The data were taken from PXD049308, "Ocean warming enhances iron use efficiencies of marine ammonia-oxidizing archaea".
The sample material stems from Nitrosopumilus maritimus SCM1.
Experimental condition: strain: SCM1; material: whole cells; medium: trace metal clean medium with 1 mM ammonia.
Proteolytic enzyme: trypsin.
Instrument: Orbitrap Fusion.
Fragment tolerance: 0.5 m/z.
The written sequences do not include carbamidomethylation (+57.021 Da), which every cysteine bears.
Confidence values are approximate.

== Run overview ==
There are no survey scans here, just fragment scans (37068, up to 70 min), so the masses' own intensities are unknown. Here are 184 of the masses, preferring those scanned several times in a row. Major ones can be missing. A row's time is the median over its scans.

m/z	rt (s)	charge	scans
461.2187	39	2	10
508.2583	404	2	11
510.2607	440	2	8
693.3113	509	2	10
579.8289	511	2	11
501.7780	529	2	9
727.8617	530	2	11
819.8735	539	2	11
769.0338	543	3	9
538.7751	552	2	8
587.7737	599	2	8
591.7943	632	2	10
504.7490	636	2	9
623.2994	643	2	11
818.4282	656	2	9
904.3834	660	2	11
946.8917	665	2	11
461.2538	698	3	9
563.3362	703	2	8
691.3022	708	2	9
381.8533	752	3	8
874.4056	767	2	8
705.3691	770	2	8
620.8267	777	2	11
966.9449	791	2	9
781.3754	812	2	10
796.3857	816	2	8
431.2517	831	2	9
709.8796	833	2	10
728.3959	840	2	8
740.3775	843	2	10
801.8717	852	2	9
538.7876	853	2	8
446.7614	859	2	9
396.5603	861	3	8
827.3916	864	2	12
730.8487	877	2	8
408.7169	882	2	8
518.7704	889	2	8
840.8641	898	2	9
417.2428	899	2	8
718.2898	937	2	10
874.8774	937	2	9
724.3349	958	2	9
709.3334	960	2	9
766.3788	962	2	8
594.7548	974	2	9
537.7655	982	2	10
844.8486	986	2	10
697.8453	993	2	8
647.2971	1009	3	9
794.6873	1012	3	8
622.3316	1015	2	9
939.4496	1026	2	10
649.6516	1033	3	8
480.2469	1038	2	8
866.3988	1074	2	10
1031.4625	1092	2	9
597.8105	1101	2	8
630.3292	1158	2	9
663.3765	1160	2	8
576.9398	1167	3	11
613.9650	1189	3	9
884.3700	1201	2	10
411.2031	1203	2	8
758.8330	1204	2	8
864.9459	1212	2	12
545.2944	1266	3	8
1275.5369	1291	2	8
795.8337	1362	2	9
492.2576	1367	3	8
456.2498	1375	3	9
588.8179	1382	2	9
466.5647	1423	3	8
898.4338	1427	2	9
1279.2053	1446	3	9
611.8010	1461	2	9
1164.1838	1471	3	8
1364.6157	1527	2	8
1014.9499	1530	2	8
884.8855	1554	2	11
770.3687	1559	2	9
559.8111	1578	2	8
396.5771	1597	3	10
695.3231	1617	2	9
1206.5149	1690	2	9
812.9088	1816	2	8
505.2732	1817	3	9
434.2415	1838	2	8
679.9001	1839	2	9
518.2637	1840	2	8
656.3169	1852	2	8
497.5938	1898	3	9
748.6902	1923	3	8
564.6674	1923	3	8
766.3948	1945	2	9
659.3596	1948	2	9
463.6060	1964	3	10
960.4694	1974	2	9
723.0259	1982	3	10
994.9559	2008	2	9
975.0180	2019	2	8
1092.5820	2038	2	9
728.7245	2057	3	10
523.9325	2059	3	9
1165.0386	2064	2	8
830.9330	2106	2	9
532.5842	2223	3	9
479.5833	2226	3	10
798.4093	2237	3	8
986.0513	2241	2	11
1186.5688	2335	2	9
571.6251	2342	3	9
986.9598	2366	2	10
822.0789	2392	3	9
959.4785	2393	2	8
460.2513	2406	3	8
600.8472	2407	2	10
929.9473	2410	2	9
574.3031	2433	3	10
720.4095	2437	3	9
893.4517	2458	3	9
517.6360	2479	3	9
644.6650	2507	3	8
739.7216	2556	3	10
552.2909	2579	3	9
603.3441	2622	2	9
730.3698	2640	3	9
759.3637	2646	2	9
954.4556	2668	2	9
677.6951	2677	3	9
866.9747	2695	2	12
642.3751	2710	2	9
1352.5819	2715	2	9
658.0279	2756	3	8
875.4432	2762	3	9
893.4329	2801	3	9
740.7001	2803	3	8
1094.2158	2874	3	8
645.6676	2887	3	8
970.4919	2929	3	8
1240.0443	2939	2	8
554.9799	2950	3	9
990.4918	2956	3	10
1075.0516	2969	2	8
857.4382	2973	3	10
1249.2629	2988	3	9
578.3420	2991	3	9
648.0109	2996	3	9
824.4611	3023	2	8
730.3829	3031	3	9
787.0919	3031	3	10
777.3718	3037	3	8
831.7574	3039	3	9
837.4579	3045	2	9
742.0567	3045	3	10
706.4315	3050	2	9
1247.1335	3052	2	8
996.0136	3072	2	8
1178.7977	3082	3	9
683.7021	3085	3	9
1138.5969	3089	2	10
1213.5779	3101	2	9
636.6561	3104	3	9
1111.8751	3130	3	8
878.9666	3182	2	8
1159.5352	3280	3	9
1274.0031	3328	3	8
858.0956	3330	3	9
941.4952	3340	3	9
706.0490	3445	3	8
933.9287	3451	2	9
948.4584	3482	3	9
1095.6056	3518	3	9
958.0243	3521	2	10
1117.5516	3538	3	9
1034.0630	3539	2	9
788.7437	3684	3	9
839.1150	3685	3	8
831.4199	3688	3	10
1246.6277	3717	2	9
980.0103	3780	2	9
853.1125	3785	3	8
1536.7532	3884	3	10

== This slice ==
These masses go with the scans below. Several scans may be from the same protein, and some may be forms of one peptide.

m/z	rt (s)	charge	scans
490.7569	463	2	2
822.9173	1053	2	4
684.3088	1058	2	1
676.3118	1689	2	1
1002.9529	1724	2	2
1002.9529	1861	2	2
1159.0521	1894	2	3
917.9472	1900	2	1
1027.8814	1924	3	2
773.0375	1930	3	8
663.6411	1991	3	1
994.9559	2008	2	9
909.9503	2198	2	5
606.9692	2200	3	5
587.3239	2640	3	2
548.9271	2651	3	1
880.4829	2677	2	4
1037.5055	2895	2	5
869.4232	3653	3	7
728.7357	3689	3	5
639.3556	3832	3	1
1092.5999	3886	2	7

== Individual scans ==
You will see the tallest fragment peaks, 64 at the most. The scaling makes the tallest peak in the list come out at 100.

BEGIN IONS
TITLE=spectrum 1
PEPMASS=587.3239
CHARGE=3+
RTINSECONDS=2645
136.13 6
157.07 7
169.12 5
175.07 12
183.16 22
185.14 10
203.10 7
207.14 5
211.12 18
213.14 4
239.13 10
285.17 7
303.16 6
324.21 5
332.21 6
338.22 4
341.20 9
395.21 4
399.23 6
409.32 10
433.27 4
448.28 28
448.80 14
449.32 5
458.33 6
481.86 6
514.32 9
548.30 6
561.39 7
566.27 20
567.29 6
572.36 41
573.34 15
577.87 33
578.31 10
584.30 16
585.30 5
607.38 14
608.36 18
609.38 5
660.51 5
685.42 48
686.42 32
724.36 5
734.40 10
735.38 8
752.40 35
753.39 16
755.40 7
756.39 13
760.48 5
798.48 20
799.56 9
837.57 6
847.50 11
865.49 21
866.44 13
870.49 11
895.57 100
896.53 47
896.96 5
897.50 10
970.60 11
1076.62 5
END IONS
Plausible peptides:
1) HTPFTPALPLLYAYR (confidence 0.99)
Peak annotations:
imm. Y 136.13
y1-18 157.07
y1 175.07
a2 211.12
b2 239.13
y2 338.22
b6^2+ 341.20
y3 409.32
b8^2+ 433.27
y7^2+ 448.28
b9^2+ 481.86
b5-18 566.27
b5-18 isotope 567.29
y4 572.36
y4 isotope 573.34
b5 584.30
b5 isotope 585.30
y5 685.42
b7-18 734.40
b7 752.40
b7 isotope 753.39
y6 798.48
y6 isotope 799.56
b8-18 847.50
b8 865.49
b8 isotope 866.44
y7 895.57
y7 isotope 896.53

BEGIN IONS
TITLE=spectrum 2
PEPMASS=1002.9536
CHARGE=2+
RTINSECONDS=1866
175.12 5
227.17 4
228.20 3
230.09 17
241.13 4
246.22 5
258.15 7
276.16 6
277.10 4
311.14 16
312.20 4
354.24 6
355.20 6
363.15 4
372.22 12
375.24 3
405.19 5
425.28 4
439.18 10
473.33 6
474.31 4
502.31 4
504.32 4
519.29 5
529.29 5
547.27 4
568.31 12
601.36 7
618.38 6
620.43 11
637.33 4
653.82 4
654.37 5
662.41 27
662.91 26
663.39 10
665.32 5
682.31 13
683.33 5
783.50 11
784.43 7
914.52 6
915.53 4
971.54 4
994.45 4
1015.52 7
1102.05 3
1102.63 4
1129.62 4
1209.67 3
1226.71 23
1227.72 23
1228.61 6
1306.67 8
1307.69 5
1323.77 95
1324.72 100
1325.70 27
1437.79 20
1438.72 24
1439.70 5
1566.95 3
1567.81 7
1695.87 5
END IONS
Plausible peptides:
1) YM[+15.9949]QENPPNTMYFNLAR (confidence 0.99)
Peak annotations:
y1 175.12
y2 246.22
b2 311.14
b3 439.18
y4 473.33
b4 568.31
y5 620.43
a5 654.37
y11^2+ 662.41
b5-17 665.32
b5 682.31
b5 isotope 683.33
y6 783.50
y6 isotope 784.43
y7 914.52
y7 isotope 915.53
y8 1015.52
y9 1129.62
y10-17 1209.67
y10 1226.71
y11-17 1306.67
y11-17 isotope 1307.69
y11 1323.77
y12 1437.79
y13 1566.95

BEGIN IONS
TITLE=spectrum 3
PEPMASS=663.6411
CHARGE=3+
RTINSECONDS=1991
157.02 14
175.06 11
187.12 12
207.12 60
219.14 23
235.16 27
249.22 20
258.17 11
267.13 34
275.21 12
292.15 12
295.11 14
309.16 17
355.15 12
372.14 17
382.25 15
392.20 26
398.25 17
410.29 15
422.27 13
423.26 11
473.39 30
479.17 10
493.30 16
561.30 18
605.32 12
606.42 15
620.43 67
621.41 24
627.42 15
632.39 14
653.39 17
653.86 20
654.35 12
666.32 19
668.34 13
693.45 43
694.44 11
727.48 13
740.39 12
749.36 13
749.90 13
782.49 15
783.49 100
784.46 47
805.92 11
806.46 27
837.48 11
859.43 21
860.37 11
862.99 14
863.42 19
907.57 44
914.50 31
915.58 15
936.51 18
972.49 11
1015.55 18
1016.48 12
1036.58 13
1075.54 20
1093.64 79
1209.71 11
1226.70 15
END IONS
Relative to scan 2, the neutral mass is about 15.99 Da lighter. Shared peaks include that scan's y1, y4, y5, y6, y7, y8 and y10. Shifted by that mass: scan 2's b2 to 295.11, b5 to 666.32.
Plausible peptides:
1) YMQENPPNTMYFNLAR (confidence 0.99)
Peak annotations:
y1 175.06
a2 267.13
b2 295.11
y4 473.39
y5 620.43
y5 isotope 621.41
b5 666.32
b12-18^2+ 749.90
y6 783.49
y6 isotope 784.46
b14-18^2+ 863.42
y7 914.50
y7 isotope 915.58
y8 1015.55
y8 isotope 1016.48
b9 1075.54
y10 1226.70

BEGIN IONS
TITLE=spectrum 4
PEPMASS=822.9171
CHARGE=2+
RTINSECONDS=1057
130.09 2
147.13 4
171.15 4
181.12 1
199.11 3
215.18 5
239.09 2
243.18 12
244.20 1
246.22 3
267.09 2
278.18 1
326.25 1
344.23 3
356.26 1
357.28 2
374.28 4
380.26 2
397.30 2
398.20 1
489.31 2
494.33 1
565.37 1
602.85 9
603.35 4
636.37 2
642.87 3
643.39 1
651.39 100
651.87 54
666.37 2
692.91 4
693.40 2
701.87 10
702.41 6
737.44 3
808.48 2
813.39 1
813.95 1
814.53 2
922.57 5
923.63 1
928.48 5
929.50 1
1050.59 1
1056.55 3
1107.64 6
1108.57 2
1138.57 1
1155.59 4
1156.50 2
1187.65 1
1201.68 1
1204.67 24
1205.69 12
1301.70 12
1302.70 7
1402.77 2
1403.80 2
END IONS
Plausible peptides:
1) LETPPGQNATFDQVK (confidence 0.99)
Peak annotations:
y1 147.13
a2 215.18
b2 243.18
y2 246.22
b3-18 326.25
b3 344.23
y3 374.28
y4 489.31
y11^2+ 602.85
y5 636.37
y12^2+ 651.39
y13-18^2+ 692.91
y13^2+ 701.87
y6 737.44
y7 808.48
y8 922.57
y8 isotope 923.63
y10 1107.64
y10 isotope 1108.57
b11-18 1138.57
y11 1204.67
y11 isotope 1205.69
y12 1301.70
y12 isotope 1302.70
y13 1402.77
y13 isotope 1403.80

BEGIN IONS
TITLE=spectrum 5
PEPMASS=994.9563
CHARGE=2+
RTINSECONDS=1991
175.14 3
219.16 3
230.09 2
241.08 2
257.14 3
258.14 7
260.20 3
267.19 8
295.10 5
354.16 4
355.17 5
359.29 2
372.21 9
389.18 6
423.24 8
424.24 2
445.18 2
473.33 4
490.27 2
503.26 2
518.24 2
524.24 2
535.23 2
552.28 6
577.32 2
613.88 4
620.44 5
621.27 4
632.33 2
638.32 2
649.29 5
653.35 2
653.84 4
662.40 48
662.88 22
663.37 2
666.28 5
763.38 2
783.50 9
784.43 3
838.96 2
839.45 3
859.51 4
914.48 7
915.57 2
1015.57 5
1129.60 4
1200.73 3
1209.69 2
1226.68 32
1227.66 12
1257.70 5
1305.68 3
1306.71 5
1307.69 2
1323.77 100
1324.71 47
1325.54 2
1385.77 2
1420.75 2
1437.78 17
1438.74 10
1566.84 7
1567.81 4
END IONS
Same neutral mass as scan 3, in a different charge state and at about the same time. The peaks in common include scan 3's b5, y1, y4, y5, y6, y7, y8 and y10.
Plausible peptides:
1) YMQENPPNTMYFNLAR (confidence 0.99)
Peak annotations:
y1 175.14
a2 267.19
b2 295.10
y3 359.29
b3 423.24
b3 isotope 424.24
y4 473.33
a4 524.24
b4-17 535.23
b4 552.28
y10^2+ 613.88
y5 620.44
a5 638.32
b5-17 649.29
y11^2+ 662.40
b5 666.28
b6 763.38
y6 783.50
y6 isotope 784.43
y14-18^2+ 838.96
y7 914.48
y7 isotope 915.57
y8 1015.57
y9 1129.60
y10-17 1209.69
y10 1226.68
y10 isotope 1227.66
y11-18 1305.68
y11-17 1306.71
y11-17 isotope 1307.69
y11 1323.77
y11 isotope 1324.71
y12-17 1420.75
y12 1437.78
y12 isotope 1438.74
y13 1566.84
y13 isotope 1567.81

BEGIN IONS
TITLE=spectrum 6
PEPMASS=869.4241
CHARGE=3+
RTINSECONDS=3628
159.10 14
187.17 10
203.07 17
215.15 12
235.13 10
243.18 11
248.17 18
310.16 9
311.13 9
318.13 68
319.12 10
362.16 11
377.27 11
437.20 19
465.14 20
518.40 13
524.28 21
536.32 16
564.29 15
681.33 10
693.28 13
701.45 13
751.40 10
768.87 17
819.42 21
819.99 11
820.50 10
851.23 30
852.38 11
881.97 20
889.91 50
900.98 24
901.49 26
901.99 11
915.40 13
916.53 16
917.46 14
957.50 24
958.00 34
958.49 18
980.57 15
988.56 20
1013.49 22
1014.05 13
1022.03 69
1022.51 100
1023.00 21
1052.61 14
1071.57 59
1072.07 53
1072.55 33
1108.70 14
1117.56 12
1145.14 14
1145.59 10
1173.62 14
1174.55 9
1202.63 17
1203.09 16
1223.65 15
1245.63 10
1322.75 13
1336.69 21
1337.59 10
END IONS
Plausible peptides:
1) SDDFVELYTDVVDKTQQVFETK (confidence 0.99)
Peak annotations:
b2 203.07
y2 248.17
b3 318.13
y3 377.27
a4 437.20
b4 465.14
y4 524.28
b5 564.29
b6 693.28
y6 751.40
y13^2+ 768.87
y14^2+ 819.42
y15^2+ 900.98
y16^2+ 957.50
y8 980.57
y17^2+ 1022.51
y18^2+ 1071.57
y9 1108.70
y19^2+ 1145.14
y20^2+ 1202.63
y10 1223.65
y11 1322.75

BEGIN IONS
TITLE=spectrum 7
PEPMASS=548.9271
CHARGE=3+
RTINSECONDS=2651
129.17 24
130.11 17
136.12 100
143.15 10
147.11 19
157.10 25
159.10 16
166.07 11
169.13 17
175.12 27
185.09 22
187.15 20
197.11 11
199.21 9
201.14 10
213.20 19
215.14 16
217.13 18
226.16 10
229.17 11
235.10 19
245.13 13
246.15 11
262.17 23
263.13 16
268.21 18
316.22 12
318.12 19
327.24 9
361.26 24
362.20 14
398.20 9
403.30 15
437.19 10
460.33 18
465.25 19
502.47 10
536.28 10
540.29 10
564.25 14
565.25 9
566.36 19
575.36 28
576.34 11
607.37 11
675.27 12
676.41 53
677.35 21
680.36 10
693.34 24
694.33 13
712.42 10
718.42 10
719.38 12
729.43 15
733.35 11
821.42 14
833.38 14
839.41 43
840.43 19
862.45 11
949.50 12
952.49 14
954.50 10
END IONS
Relative to scan 6, the neutral mass is about 961.49 Da lighter. The peaks in common include scan 6's b3, b4, b5 and b6. Moved by the same mass: that scan's y9 to 147.11 (y1 here), y10 to 262.17 (y2 here), y11 to 361.26 (y3 here).
Plausible peptides:
1) SDDFVELYTDVVDK (confidence 0.99)
Peak annotations:
y1-18 129.17
imm. Y 136.12
y1 147.11
a2 175.12
b2-18 185.09
y2-17 245.13
y2 262.17
b3 318.12
y3 361.26
a4 437.19
y4 460.33
b4 465.25
b5 564.25
y5 575.36
y5 isotope 576.34
b6-18 675.27
y6 676.41
y6 isotope 677.35
b6 693.34
b6 isotope 694.33
y7 839.41
y7 isotope 840.43
y8 952.49

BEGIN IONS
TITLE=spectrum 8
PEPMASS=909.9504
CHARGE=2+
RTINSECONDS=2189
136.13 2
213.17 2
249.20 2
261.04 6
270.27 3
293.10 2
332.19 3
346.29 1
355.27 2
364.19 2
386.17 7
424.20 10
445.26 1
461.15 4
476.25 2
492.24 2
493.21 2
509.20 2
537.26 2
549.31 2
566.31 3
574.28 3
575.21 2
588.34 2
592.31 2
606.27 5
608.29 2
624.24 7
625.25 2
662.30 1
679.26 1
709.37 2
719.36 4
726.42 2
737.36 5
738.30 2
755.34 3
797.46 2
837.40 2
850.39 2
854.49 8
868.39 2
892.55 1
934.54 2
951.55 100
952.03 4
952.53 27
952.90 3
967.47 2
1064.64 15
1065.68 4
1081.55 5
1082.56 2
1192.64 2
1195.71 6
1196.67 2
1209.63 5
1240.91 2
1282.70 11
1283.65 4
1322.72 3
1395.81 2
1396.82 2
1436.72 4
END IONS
Plausible peptides:
1) MEYLSMLPGPTNVPNR (confidence 0.99)
Peak annotations:
imm. Y 136.13
b2 261.04
y3 386.17
b3 424.20
y9^2+ 476.25
a4 509.20
b4 537.26
b5-18 606.27
b5 624.24
b5 isotope 625.25
b6-18 737.36
b6-18 isotope 738.30
b6 755.34
y7 797.46
b7-18 850.39
y8 854.49
b7 868.39
y9-17 934.54
y9 951.55
y10 1064.64
y10 isotope 1065.68
a11 1192.64
y11 1195.71
y11 isotope 1196.67
y12 1282.70
y12 isotope 1283.65
y13 1395.81
y13 isotope 1396.82

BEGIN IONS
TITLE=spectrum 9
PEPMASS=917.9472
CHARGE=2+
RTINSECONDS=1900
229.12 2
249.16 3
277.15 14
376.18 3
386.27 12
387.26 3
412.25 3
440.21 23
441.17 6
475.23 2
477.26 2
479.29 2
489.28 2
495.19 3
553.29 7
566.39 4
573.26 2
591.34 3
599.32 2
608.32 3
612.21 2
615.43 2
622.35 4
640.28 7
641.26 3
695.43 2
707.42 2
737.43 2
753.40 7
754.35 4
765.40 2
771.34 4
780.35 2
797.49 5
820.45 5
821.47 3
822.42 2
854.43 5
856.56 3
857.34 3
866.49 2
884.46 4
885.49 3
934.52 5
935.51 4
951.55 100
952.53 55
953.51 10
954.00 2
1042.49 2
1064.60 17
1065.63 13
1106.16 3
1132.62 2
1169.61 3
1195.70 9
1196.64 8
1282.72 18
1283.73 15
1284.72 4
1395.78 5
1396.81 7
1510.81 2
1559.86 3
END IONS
Relative to scan 8, this peptide measures about 15.99 Da heavier. The peaks in common include that scan's y3, y7, y8, y9, y10, y11, y12 and y13. Moved by the same mass: scan 8's b2 to 277.15, b3 to 440.21, b4 to 553.29, b5 to 640.28, b6 to 771.34.
Plausible peptides:
1) M[+15.9949]EYLSMLPGPTNVPNR (confidence 0.99)
Peak annotations:
a2 249.16
b2 277.15
y3 386.27
y3 isotope 387.26
a3 412.25
b3 440.21
b3 isotope 441.17
b4 553.29
y5 599.32
b5-18 622.35
b5 640.28
b5 isotope 641.26
b6-18 753.40
b6 771.34
y7 797.49
y8 854.43
a7 856.56
b7-18 866.49
b7 884.46
b7 isotope 885.49
y9-17 934.52
y9 951.55
y9 isotope 952.53
y10 1064.60
y10 isotope 1065.63
y11 1195.70
y11 isotope 1196.64
y12 1282.72
y12 isotope 1283.73
y13 1395.78

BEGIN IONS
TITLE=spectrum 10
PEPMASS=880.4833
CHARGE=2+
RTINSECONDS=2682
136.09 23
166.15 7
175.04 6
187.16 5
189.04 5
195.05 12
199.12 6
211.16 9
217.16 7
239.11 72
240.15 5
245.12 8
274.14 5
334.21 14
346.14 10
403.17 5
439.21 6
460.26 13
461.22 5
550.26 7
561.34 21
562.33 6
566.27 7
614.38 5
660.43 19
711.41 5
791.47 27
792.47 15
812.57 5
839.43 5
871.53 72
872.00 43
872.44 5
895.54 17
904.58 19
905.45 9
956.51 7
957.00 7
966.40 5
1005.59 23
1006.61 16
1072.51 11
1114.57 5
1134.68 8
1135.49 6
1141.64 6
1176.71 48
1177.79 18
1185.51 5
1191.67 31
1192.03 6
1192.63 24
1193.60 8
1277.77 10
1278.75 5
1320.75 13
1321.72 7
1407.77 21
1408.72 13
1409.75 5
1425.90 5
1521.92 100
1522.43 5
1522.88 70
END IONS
Same neutral mass as scan 1, in a different charge state. Recurring here: that scan's b2, y1 and y7.
Plausible peptides:
1) HTPFTPALPLLYAYR (confidence 0.90)
Peak annotations:
imm. Y 136.09
y1 175.04
a2 211.16
b2 239.11
b5-18 566.27
p-18^2+ 871.53
y7 895.54
y10 1176.71
y10 isotope 1177.79
y11 1277.77
y11 isotope 1278.75
y12-17 1407.77
y12-17 isotope 1408.72
y13 1521.92

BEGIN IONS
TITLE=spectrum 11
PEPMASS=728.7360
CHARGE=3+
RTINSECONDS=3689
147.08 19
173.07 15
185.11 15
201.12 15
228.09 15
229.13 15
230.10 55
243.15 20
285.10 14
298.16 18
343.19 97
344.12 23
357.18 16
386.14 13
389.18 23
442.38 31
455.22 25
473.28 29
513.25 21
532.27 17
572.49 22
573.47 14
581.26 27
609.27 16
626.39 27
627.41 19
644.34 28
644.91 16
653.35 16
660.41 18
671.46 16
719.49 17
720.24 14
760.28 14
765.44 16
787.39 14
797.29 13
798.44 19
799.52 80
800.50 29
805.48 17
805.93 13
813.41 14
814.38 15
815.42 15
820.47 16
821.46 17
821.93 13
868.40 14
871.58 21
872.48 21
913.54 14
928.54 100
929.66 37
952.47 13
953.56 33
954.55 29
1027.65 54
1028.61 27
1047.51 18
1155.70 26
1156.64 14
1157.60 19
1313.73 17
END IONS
Plausible peptides:
1) NDIVALSASGTGAVEAGVVNLVK (confidence 0.99)
Peak annotations:
y1 147.08
b2 230.10
b3 343.19
b4 442.38
y4 473.28
b5 513.25
y5 572.49
b6 626.39
y6 671.46
y8 799.52
y8 isotope 800.50
y19^2+ 872.48
b20^2+ 913.54
y9 or b10 928.54
y10 1027.65
y10 isotope 1028.61
y12 1155.70
y12 isotope 1156.64
b13 1157.60
y14 1313.73

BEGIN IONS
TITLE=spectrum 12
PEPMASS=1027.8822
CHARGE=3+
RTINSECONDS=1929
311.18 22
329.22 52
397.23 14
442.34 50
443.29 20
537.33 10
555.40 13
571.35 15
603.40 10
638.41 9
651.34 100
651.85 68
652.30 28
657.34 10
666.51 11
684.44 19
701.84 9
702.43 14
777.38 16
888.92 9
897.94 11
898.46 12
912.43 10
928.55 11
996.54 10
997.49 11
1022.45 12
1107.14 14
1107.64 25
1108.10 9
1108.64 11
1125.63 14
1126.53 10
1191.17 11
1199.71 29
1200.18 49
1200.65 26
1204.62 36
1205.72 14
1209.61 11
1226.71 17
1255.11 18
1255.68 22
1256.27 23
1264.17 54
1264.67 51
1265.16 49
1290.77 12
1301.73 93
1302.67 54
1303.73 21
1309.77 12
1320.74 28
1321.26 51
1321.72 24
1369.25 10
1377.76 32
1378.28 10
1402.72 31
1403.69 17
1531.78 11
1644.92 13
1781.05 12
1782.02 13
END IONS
Relative to scan 4, this peptide measures about 1436.81 Da heavier. Recurring here: that scan's y10, y11, y12, y12^2+, y13 and y13^2+. Moved by the same mass: that scan's b3 to 1781.05 (b17 here).
Plausible peptides:
1) LSQLIEGQGANVVKLETPPGQNATFDQVK (confidence 0.90)
Peak annotations:
b3-18 311.18
b3 329.22
b4 442.34
b4 isotope 443.29
b5-18 537.33
b5 555.40
y12^2+ 651.34
b6-18 666.51
b6 684.44
y13^2+ 701.84
b10 997.49
y21^2+ 1107.14
y10 1107.64
y23^2+ 1199.71
y11 1204.62
y11 isotope 1205.72
y24^2+ 1264.17
y12 1301.73
y12 isotope 1302.67
b13 1309.77
y25^2+ 1320.74
y13 1402.72
y13 isotope 1403.69
y14 1531.78
y15 1644.92
b17 1781.05
b17 isotope 1782.02

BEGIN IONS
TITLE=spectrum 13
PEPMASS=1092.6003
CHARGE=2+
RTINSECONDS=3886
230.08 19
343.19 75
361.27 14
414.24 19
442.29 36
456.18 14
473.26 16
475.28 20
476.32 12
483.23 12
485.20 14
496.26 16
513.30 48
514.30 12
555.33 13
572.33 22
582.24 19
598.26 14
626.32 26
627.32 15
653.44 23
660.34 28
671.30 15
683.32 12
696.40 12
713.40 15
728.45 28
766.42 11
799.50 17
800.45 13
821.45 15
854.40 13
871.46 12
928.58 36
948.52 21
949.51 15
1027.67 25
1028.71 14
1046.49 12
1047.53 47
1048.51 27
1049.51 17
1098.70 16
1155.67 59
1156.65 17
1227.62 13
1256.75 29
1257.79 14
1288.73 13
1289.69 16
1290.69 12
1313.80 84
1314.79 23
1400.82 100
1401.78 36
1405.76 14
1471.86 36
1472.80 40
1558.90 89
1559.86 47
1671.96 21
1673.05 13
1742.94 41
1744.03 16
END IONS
The same neutral mass as scan 11, at another charge, but 3 min later. The peaks in common include that scan's b5, b6, y4, y5, y8, y10, y12 and y14.
Plausible peptides:
1) NDIVALSASGTGAVEAGVVNLVK (confidence 0.99)
Peak annotations:
b2 230.08
b3 343.19
a4 414.24
b4 442.29
y4 473.26
b5-17 496.26
b5 513.30
b5 isotope 514.30
y5-17 555.33
y5 572.33
b6 626.32
y6-18 653.44
b7-17 696.40
b7 713.40
y7 728.45
b8-18 766.42
y8 799.50
b9-17 854.40
b9 871.46
y9 928.58
y10 1027.67
y10 isotope 1028.71
y11 1098.70
y12 1155.67
y12 isotope 1156.65
y13 1256.75
y13 isotope 1257.79
y14 1313.80
y14 isotope 1314.79
y15 1400.82
y15 isotope 1401.78
y16 1471.86
y16 isotope 1472.80
y17 1558.90
y17 isotope 1559.86
y18 1671.96
y18 isotope 1673.05
y19 1742.94
y19 isotope 1744.03

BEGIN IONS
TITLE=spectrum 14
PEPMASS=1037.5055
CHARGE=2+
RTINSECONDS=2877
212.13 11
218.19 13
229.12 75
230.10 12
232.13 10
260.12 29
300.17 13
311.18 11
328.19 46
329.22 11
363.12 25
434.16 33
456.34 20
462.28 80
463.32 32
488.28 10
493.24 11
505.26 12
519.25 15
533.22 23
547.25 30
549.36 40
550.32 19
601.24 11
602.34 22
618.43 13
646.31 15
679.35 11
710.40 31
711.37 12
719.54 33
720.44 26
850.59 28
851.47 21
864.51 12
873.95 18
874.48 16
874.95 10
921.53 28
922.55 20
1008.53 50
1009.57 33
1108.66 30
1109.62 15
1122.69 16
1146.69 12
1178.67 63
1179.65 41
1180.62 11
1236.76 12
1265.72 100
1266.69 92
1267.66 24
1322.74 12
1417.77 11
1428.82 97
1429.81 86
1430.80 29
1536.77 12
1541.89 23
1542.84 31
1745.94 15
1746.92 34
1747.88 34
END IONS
Plausible peptides:
1) VCSDALYSGLSAMGLSPFAK (confidence 0.99)
Peak annotations:
y2 218.19
a2 232.13
b2 260.12
y4 462.28
y4 isotope 463.32
a5 505.26
b5 533.22
y5 549.36
y5 isotope 550.32
a6 618.43
b6 646.31
y7 719.54
y8 850.59
y17^2+ 864.51
y9 921.53
y9 isotope 922.55
y10 1008.53
y10 isotope 1009.57
y12 1178.67
y12 isotope 1179.65
y13 1265.72
y13 isotope 1266.69
y14 1428.82
y14 isotope 1429.81
y15 1541.89

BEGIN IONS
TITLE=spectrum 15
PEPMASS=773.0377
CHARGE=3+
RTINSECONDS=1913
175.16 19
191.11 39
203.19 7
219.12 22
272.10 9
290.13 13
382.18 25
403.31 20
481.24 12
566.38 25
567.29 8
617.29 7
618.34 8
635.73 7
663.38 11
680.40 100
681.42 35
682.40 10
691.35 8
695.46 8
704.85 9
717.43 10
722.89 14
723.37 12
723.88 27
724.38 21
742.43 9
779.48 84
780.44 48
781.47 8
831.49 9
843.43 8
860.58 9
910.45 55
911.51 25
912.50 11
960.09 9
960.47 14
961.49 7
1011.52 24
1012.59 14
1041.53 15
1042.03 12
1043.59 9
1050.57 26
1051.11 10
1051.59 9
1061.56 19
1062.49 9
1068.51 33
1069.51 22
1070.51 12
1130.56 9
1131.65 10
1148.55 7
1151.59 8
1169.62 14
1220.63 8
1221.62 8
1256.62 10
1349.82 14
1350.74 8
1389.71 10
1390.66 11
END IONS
Plausible peptides:
1) AFYVVHNETSTGTMVNYLDR (confidence 0.99)
Peak annotations:
y1 175.16
a2 191.11
b2 219.12
y2 290.13
b3 382.18
y3 403.31
b4 481.24
y4 566.38
y4 isotope 567.29
y5-17 663.38
y5 680.40
y5 isotope 681.42
b13-18^2+ 695.46
b6 717.43
y6 779.48
y6 isotope 780.44
b7 831.49
y15-18^2+ 860.58
y7 910.45
y7 isotope 911.51
b8 960.47
b8 isotope 961.49
y8 1011.52
y8 isotope 1012.59
b9-18 1043.59
b9 1061.56
b9 isotope 1062.49
y9 1068.51
y9 isotope 1069.51
b10-18 1130.56
b10 1148.55
y10-18 1151.59
y10 1169.62
y11 1256.62
b13-18 1389.71
b13-17 1390.66

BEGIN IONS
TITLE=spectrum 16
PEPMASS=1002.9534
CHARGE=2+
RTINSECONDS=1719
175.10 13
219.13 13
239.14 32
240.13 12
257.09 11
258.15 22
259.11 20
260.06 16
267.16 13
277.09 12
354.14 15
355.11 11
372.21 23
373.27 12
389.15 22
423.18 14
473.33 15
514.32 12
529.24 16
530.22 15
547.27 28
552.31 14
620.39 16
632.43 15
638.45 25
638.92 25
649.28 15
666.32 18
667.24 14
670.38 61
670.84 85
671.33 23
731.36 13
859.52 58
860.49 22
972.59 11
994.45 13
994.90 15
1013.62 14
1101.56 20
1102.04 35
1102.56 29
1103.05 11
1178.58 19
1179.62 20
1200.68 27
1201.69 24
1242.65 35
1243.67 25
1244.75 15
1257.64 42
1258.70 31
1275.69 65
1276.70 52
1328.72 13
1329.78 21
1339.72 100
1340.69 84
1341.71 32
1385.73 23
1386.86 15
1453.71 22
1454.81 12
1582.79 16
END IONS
Same precursor as scan 2, but 2 min earlier. A modification may sit on another residue here, which would move the fragments between the two sites. Recurring here: that scan's y1, y4 and y5.
Plausible peptides:
1) YMQENPPNTM[+15.9949]YFNLAR (confidence 0.99)
Peak annotations:
y1 175.10
a2 267.16
b2-18 277.09
b3 423.18
y4 473.33
b4 552.31
y5 620.39
a5 638.45
b5-17 649.28
b5 666.32
y11^2+ 670.38
y8-18 1013.62
y10 1242.65
y10 isotope 1243.67
y11 1339.72
y11 isotope 1340.69
b11 1385.73
b11 isotope 1386.86
y12 1453.71
y12 isotope 1454.81
y13 1582.79

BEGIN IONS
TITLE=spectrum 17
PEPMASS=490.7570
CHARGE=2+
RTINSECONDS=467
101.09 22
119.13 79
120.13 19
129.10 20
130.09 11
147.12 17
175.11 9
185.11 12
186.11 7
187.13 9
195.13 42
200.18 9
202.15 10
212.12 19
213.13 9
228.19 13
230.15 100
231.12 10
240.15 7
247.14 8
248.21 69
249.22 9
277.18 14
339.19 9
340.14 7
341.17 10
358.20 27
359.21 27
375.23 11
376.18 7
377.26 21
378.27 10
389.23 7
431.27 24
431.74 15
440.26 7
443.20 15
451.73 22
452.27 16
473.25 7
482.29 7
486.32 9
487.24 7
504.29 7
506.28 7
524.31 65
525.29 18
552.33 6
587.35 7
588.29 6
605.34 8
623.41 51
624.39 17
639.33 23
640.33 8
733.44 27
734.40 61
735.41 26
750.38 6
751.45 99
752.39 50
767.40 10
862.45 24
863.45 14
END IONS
Relative to scan 6, this peptide measures about 1625.75 Da lighter. Shared peaks include that scan's y2, y3, y4 and y6.
Plausible peptides:
1) TQQVFETK (confidence 0.99)
Peak annotations:
imm. F 120.13
y1-18 129.10
y1 147.12
a2 202.15
b2-18 212.12
b2 230.15
y2 248.21
b3-17 341.17
b3 358.20
y3-18 359.21
y3 377.26
y4-18 506.28
y4 524.31
y4 isotope 525.29
b5-17 587.35
y5-18 605.34
y5 623.41
y5 isotope 624.39
b6 733.44
y6-17 734.40
y6-17 isotope 735.41
y6 751.45
y6 isotope 752.39
y7-17 862.45
y7-17 isotope 863.45

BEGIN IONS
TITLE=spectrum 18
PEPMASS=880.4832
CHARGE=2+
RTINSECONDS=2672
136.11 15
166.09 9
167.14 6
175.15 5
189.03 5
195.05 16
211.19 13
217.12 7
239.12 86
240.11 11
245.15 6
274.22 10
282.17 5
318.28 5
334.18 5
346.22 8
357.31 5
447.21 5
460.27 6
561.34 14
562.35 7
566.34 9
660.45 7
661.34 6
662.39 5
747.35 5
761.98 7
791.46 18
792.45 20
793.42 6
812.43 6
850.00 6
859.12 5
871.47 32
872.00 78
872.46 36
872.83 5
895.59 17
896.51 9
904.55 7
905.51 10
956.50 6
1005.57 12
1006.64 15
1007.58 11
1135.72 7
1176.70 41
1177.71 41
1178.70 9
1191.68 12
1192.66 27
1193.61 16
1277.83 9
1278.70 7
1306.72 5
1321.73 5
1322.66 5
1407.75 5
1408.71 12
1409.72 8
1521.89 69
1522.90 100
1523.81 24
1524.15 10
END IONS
The same precursor as scan 10 and at about the same time. Recurring here: that scan's b2, y1, y7, y10, y11 and y13.
Plausible peptides:
1) HTPFTPALPLLYAYR (confidence 0.90)
Peak annotations:
imm. Y 136.11
y1 175.15
a2 211.19
b2 239.12
b3-18 318.28
b5-18 566.34
p-18^2+ 871.47
p-17^2+ 872.46
y7 895.59
y7 isotope 896.51
y10 1176.70
y11 1277.83
y11 isotope 1278.70
y12-17 1407.75
y13 1521.89

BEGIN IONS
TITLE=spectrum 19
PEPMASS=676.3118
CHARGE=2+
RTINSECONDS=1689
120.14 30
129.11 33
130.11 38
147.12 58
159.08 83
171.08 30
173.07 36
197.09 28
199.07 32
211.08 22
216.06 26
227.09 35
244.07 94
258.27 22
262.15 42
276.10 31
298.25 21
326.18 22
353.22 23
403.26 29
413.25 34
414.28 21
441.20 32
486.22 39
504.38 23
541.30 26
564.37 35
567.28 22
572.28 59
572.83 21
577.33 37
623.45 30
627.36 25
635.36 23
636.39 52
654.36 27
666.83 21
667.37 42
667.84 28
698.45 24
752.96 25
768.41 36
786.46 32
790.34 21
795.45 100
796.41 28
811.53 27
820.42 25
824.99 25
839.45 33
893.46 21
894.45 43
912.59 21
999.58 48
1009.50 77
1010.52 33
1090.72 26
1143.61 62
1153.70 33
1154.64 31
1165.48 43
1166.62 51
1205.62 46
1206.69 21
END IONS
Plausible peptides:
1) WGVDVCMTGAQK (confidence 0.99)
Peak annotations:
y1-18 129.11
y1 147.12
a2 216.06
b2 244.07
y2-17 258.27
y4 403.26
y5 504.38
y6 635.36
p-18^2+ 667.37
y7 795.45
y7 isotope 796.41
y8 894.45
y9 1009.50
y9 isotope 1010.52
y11 1165.48
b11 1205.62
b11 isotope 1206.69

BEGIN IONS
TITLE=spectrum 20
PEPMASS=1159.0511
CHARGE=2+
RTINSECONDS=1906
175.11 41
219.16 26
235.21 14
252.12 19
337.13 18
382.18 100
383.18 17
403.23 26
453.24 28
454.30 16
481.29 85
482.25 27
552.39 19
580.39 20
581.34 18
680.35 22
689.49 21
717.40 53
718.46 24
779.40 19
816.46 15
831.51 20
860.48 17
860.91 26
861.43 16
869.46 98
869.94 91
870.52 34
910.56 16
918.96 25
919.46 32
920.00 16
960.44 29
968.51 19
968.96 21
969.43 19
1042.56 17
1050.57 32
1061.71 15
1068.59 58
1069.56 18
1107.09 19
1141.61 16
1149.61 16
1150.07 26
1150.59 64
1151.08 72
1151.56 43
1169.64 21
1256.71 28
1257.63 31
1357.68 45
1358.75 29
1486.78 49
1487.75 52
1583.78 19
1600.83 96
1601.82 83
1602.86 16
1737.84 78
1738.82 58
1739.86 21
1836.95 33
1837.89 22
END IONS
The same neutral mass as scan 15, at another charge and at about the same time. The peaks in common include scan 15's y1, y3, y5, y6, y7, y9, y10 and y11.
Plausible peptides:
1) AFYVVHNETSTGTMVNYLDR (confidence 0.99)
Peak annotations:
y1 175.11
b2 219.16
b3 382.18
b3 isotope 383.18
y3 403.23
a4 453.24
b4 481.29
b4 isotope 482.25
a5 552.39
b5 580.39
y5 680.35
a6 689.49
b6 717.40
b6 isotope 718.46
y6 779.40
b7 831.51
y15-18^2+ 860.48
y15^2+ 869.46
y7 910.56
y16^2+ 918.96
b8 960.44
y17^2+ 968.51
b9 1061.71
y9 1068.59
y9 isotope 1069.56
p-18^2+ 1150.07
y10 1169.64
y11 1256.71
y12 1357.68
y12 isotope 1358.75
y13 1486.78
y13 isotope 1487.75
y14-17 1583.78
y14 1600.83
y14 isotope 1601.82
y15 1737.84
y15 isotope 1738.82
y16 1836.95
y16 isotope 1837.89

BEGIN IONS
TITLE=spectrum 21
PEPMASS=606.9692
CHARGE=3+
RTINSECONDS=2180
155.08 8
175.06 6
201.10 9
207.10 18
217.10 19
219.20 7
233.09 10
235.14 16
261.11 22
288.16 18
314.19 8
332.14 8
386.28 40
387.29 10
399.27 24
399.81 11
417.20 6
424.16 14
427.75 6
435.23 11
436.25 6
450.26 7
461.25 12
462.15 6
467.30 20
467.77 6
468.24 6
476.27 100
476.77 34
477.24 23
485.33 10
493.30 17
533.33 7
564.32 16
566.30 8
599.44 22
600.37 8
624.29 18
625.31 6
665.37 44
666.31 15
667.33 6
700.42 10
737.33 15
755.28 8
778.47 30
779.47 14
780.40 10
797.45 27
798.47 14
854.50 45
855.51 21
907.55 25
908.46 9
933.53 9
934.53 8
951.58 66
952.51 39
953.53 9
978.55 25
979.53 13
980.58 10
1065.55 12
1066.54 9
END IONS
Same neutral mass as scan 8, in a different charge state and at about the same time. The peaks in common include that scan's b3, b5, b6, y3, y7, y8, y9 and y9^2+.
Plausible peptides:
1) MEYLSMLPGPTNVPNR (confidence 0.99)
Peak annotations:
y1 175.06
a2 233.09
b2 261.11
y3 386.28
y3 isotope 387.29
y7^2+ 399.27
b3 424.16
y8^2+ 427.75
y4-18 or y9-18^2+ 467.30
y9^2+ 476.27
y4 485.33
y5 599.44
y5 isotope 600.37
b5 624.29
b5 isotope 625.31
y6 700.42
b6-18 737.33
b6 755.28
y7 797.45
y7 isotope 798.47
y8 854.50
y8 isotope 855.51
y9-18 933.53
y9 951.58
y9 isotope 952.51

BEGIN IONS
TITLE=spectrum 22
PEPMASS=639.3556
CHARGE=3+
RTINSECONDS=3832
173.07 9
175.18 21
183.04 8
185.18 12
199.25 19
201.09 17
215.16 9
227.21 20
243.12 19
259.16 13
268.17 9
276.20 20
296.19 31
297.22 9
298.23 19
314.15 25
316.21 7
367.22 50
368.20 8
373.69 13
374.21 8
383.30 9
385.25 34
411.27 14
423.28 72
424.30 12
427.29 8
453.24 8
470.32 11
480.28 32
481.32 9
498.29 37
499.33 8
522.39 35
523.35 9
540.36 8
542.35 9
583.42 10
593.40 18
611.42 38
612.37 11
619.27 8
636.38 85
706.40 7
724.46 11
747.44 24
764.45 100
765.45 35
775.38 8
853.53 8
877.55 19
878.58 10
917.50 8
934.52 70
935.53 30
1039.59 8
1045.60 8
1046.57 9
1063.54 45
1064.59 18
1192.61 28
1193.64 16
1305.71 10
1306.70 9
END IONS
Plausible peptides:
1) EALAILLEEGLQNVFTR (confidence 0.99)
Peak annotations:
a2 173.07
y1 175.18
b2-18 183.04
b2 201.09
y2-17 259.16
y2 276.20
b3-18 296.19
b3 314.15
b4-18 367.22
b4-18 isotope 368.20
b4 385.25
y3 423.28
y3 isotope 424.30
b8^2+ 427.29
a5 470.32
b5-18 480.28
b5-18 isotope 481.32
b5 498.29
b5 isotope 499.33
y4 522.39
y4 isotope 523.35
a6 583.42
b6-18 593.40
b6 611.42
b6 isotope 612.37
y5-17 619.27
y5 636.38
b7-18 706.40
b7 724.46
b14^2+ or y6-17 747.44
y6 764.45
y6 isotope 765.45
b8 853.53
y7 877.55
y7 isotope 878.58
y8-17 917.50
y8 934.52
y8 isotope 935.53
b10 1039.59
y9-18 1045.60
y9-17 1046.57
y9 1063.54
y9 isotope 1064.59
y10 1192.61
y10 isotope 1193.64
y11 1305.71
y11 isotope 1306.70

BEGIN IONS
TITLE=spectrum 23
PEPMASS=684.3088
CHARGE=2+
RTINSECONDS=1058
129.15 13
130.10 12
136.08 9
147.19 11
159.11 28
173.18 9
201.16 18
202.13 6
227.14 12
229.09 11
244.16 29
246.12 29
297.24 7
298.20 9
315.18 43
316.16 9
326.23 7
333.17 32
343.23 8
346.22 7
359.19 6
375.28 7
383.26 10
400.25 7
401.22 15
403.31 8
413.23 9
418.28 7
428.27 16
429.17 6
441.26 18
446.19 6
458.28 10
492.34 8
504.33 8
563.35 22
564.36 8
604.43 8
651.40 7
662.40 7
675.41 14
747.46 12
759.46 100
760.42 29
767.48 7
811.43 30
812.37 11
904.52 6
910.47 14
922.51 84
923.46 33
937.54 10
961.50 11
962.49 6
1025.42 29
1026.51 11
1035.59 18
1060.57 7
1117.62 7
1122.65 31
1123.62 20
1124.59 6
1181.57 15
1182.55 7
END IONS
Against scan 19, this peptide measures about 15.99 Da heavier. Shared peaks include that scan's b2, y1, y4 and y5. Moved by the same mass: that scan's y6 to 651.40, y7 to 811.43, y8 to 910.47, y9 to 1025.42, y11 to 1181.57.
Plausible peptides:
1) WGVDVCM[+15.9949]TGAQK (confidence 0.99)
Peak annotations:
y1-18 129.15
y1 147.19
b2-17 227.14
b2 244.16
a3 315.18
b3 343.23
y3 346.22
y4 403.31
b4-17 441.26
b4 458.28
y5 504.33
y6 651.40
p-18^2+ 675.41
y7 811.43
y7 isotope 812.37
y8 910.47
y9 1025.42
y9 isotope 1026.51
y11 1181.57
y11 isotope 1182.55

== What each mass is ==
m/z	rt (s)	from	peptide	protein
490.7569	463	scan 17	TQQVFETK	Serine--pyruvate transaminase (A9A2V0)
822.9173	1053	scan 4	LETPPGQNATFDQVK	Serine--pyruvate transaminase (A9A2V0)
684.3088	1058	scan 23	WGVDVCM[+15.9949]TGAQK	Serine--pyruvate transaminase (A9A2V0)
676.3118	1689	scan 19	WGVDVCMTGAQK	Serine--pyruvate transaminase (A9A2V0)
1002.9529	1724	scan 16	YMQENPPNTM[+15.9949]YFNLAR	Serine--pyruvate transaminase (A9A2V0)
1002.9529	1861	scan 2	YM[+15.9949]QENPPNTMYFNLAR	Serine--pyruvate transaminase (A9A2V0)
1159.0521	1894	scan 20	AFYVVHNETSTGTMVNYLDR	Serine--pyruvate transaminase (A9A2V0)
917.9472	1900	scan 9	M[+15.9949]EYLSMLPGPTNVPNR	Serine--pyruvate transaminase (A9A2V0)
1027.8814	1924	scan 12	LSQLIEGQGANVVKLETPPGQNATFDQVK	Serine--pyruvate transaminase (A9A2V0)
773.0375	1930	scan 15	AFYVVHNETSTGTMVNYLDR	Serine--pyruvate transaminase (A9A2V0)
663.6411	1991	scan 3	YMQENPPNTMYFNLAR	Serine--pyruvate transaminase (A9A2V0)
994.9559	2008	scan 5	YMQENPPNTMYFNLAR	Serine--pyruvate transaminase (A9A2V0)
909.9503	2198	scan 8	MEYLSMLPGPTNVPNR	Serine--pyruvate transaminase (A9A2V0)
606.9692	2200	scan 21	MEYLSMLPGPTNVPNR	Serine--pyruvate transaminase (A9A2V0)
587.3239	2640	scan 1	HTPFTPALPLLYAYR	Serine--pyruvate transaminase (A9A2V0)
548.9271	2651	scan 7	SDDFVELYTDVVDK	Serine--pyruvate transaminase (A9A2V0)
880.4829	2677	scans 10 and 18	HTPFTPALPLLYAYR	Serine--pyruvate transaminase (A9A2V0)
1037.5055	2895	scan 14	VCSDALYSGLSAMGLSPFAK	Serine--pyruvate transaminase (A9A2V0)
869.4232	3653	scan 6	SDDFVELYTDVVDKTQQVFETK	Serine--pyruvate transaminase (A9A2V0)
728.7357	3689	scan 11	NDIVALSASGTGAVEAGVVNLVK	Serine--pyruvate transaminase (A9A2V0)
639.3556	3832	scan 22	EALAILLEEGLQNVFTR	Serine--pyruvate transaminase (A9A2V0)
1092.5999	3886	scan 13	NDIVALSASGTGAVEAGVVNLVK	Serine--pyruvate transaminase (A9A2V0)

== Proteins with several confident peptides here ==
- Scans 1, 2, 3, 4, 5, 6, 7, 8, 9, 10, 11, 12, 13, 14, 15, 16, 17, 18, 19, 20, 21, 22 and 23: 13 peptides of Serine--pyruvate transaminase (Nmar_1731, A9A2V0). These scans cover residues 1-16, 30-74, 91-119, 130-149, 179-190, 210-225, 235-266 and 269-288 of its 381 residues.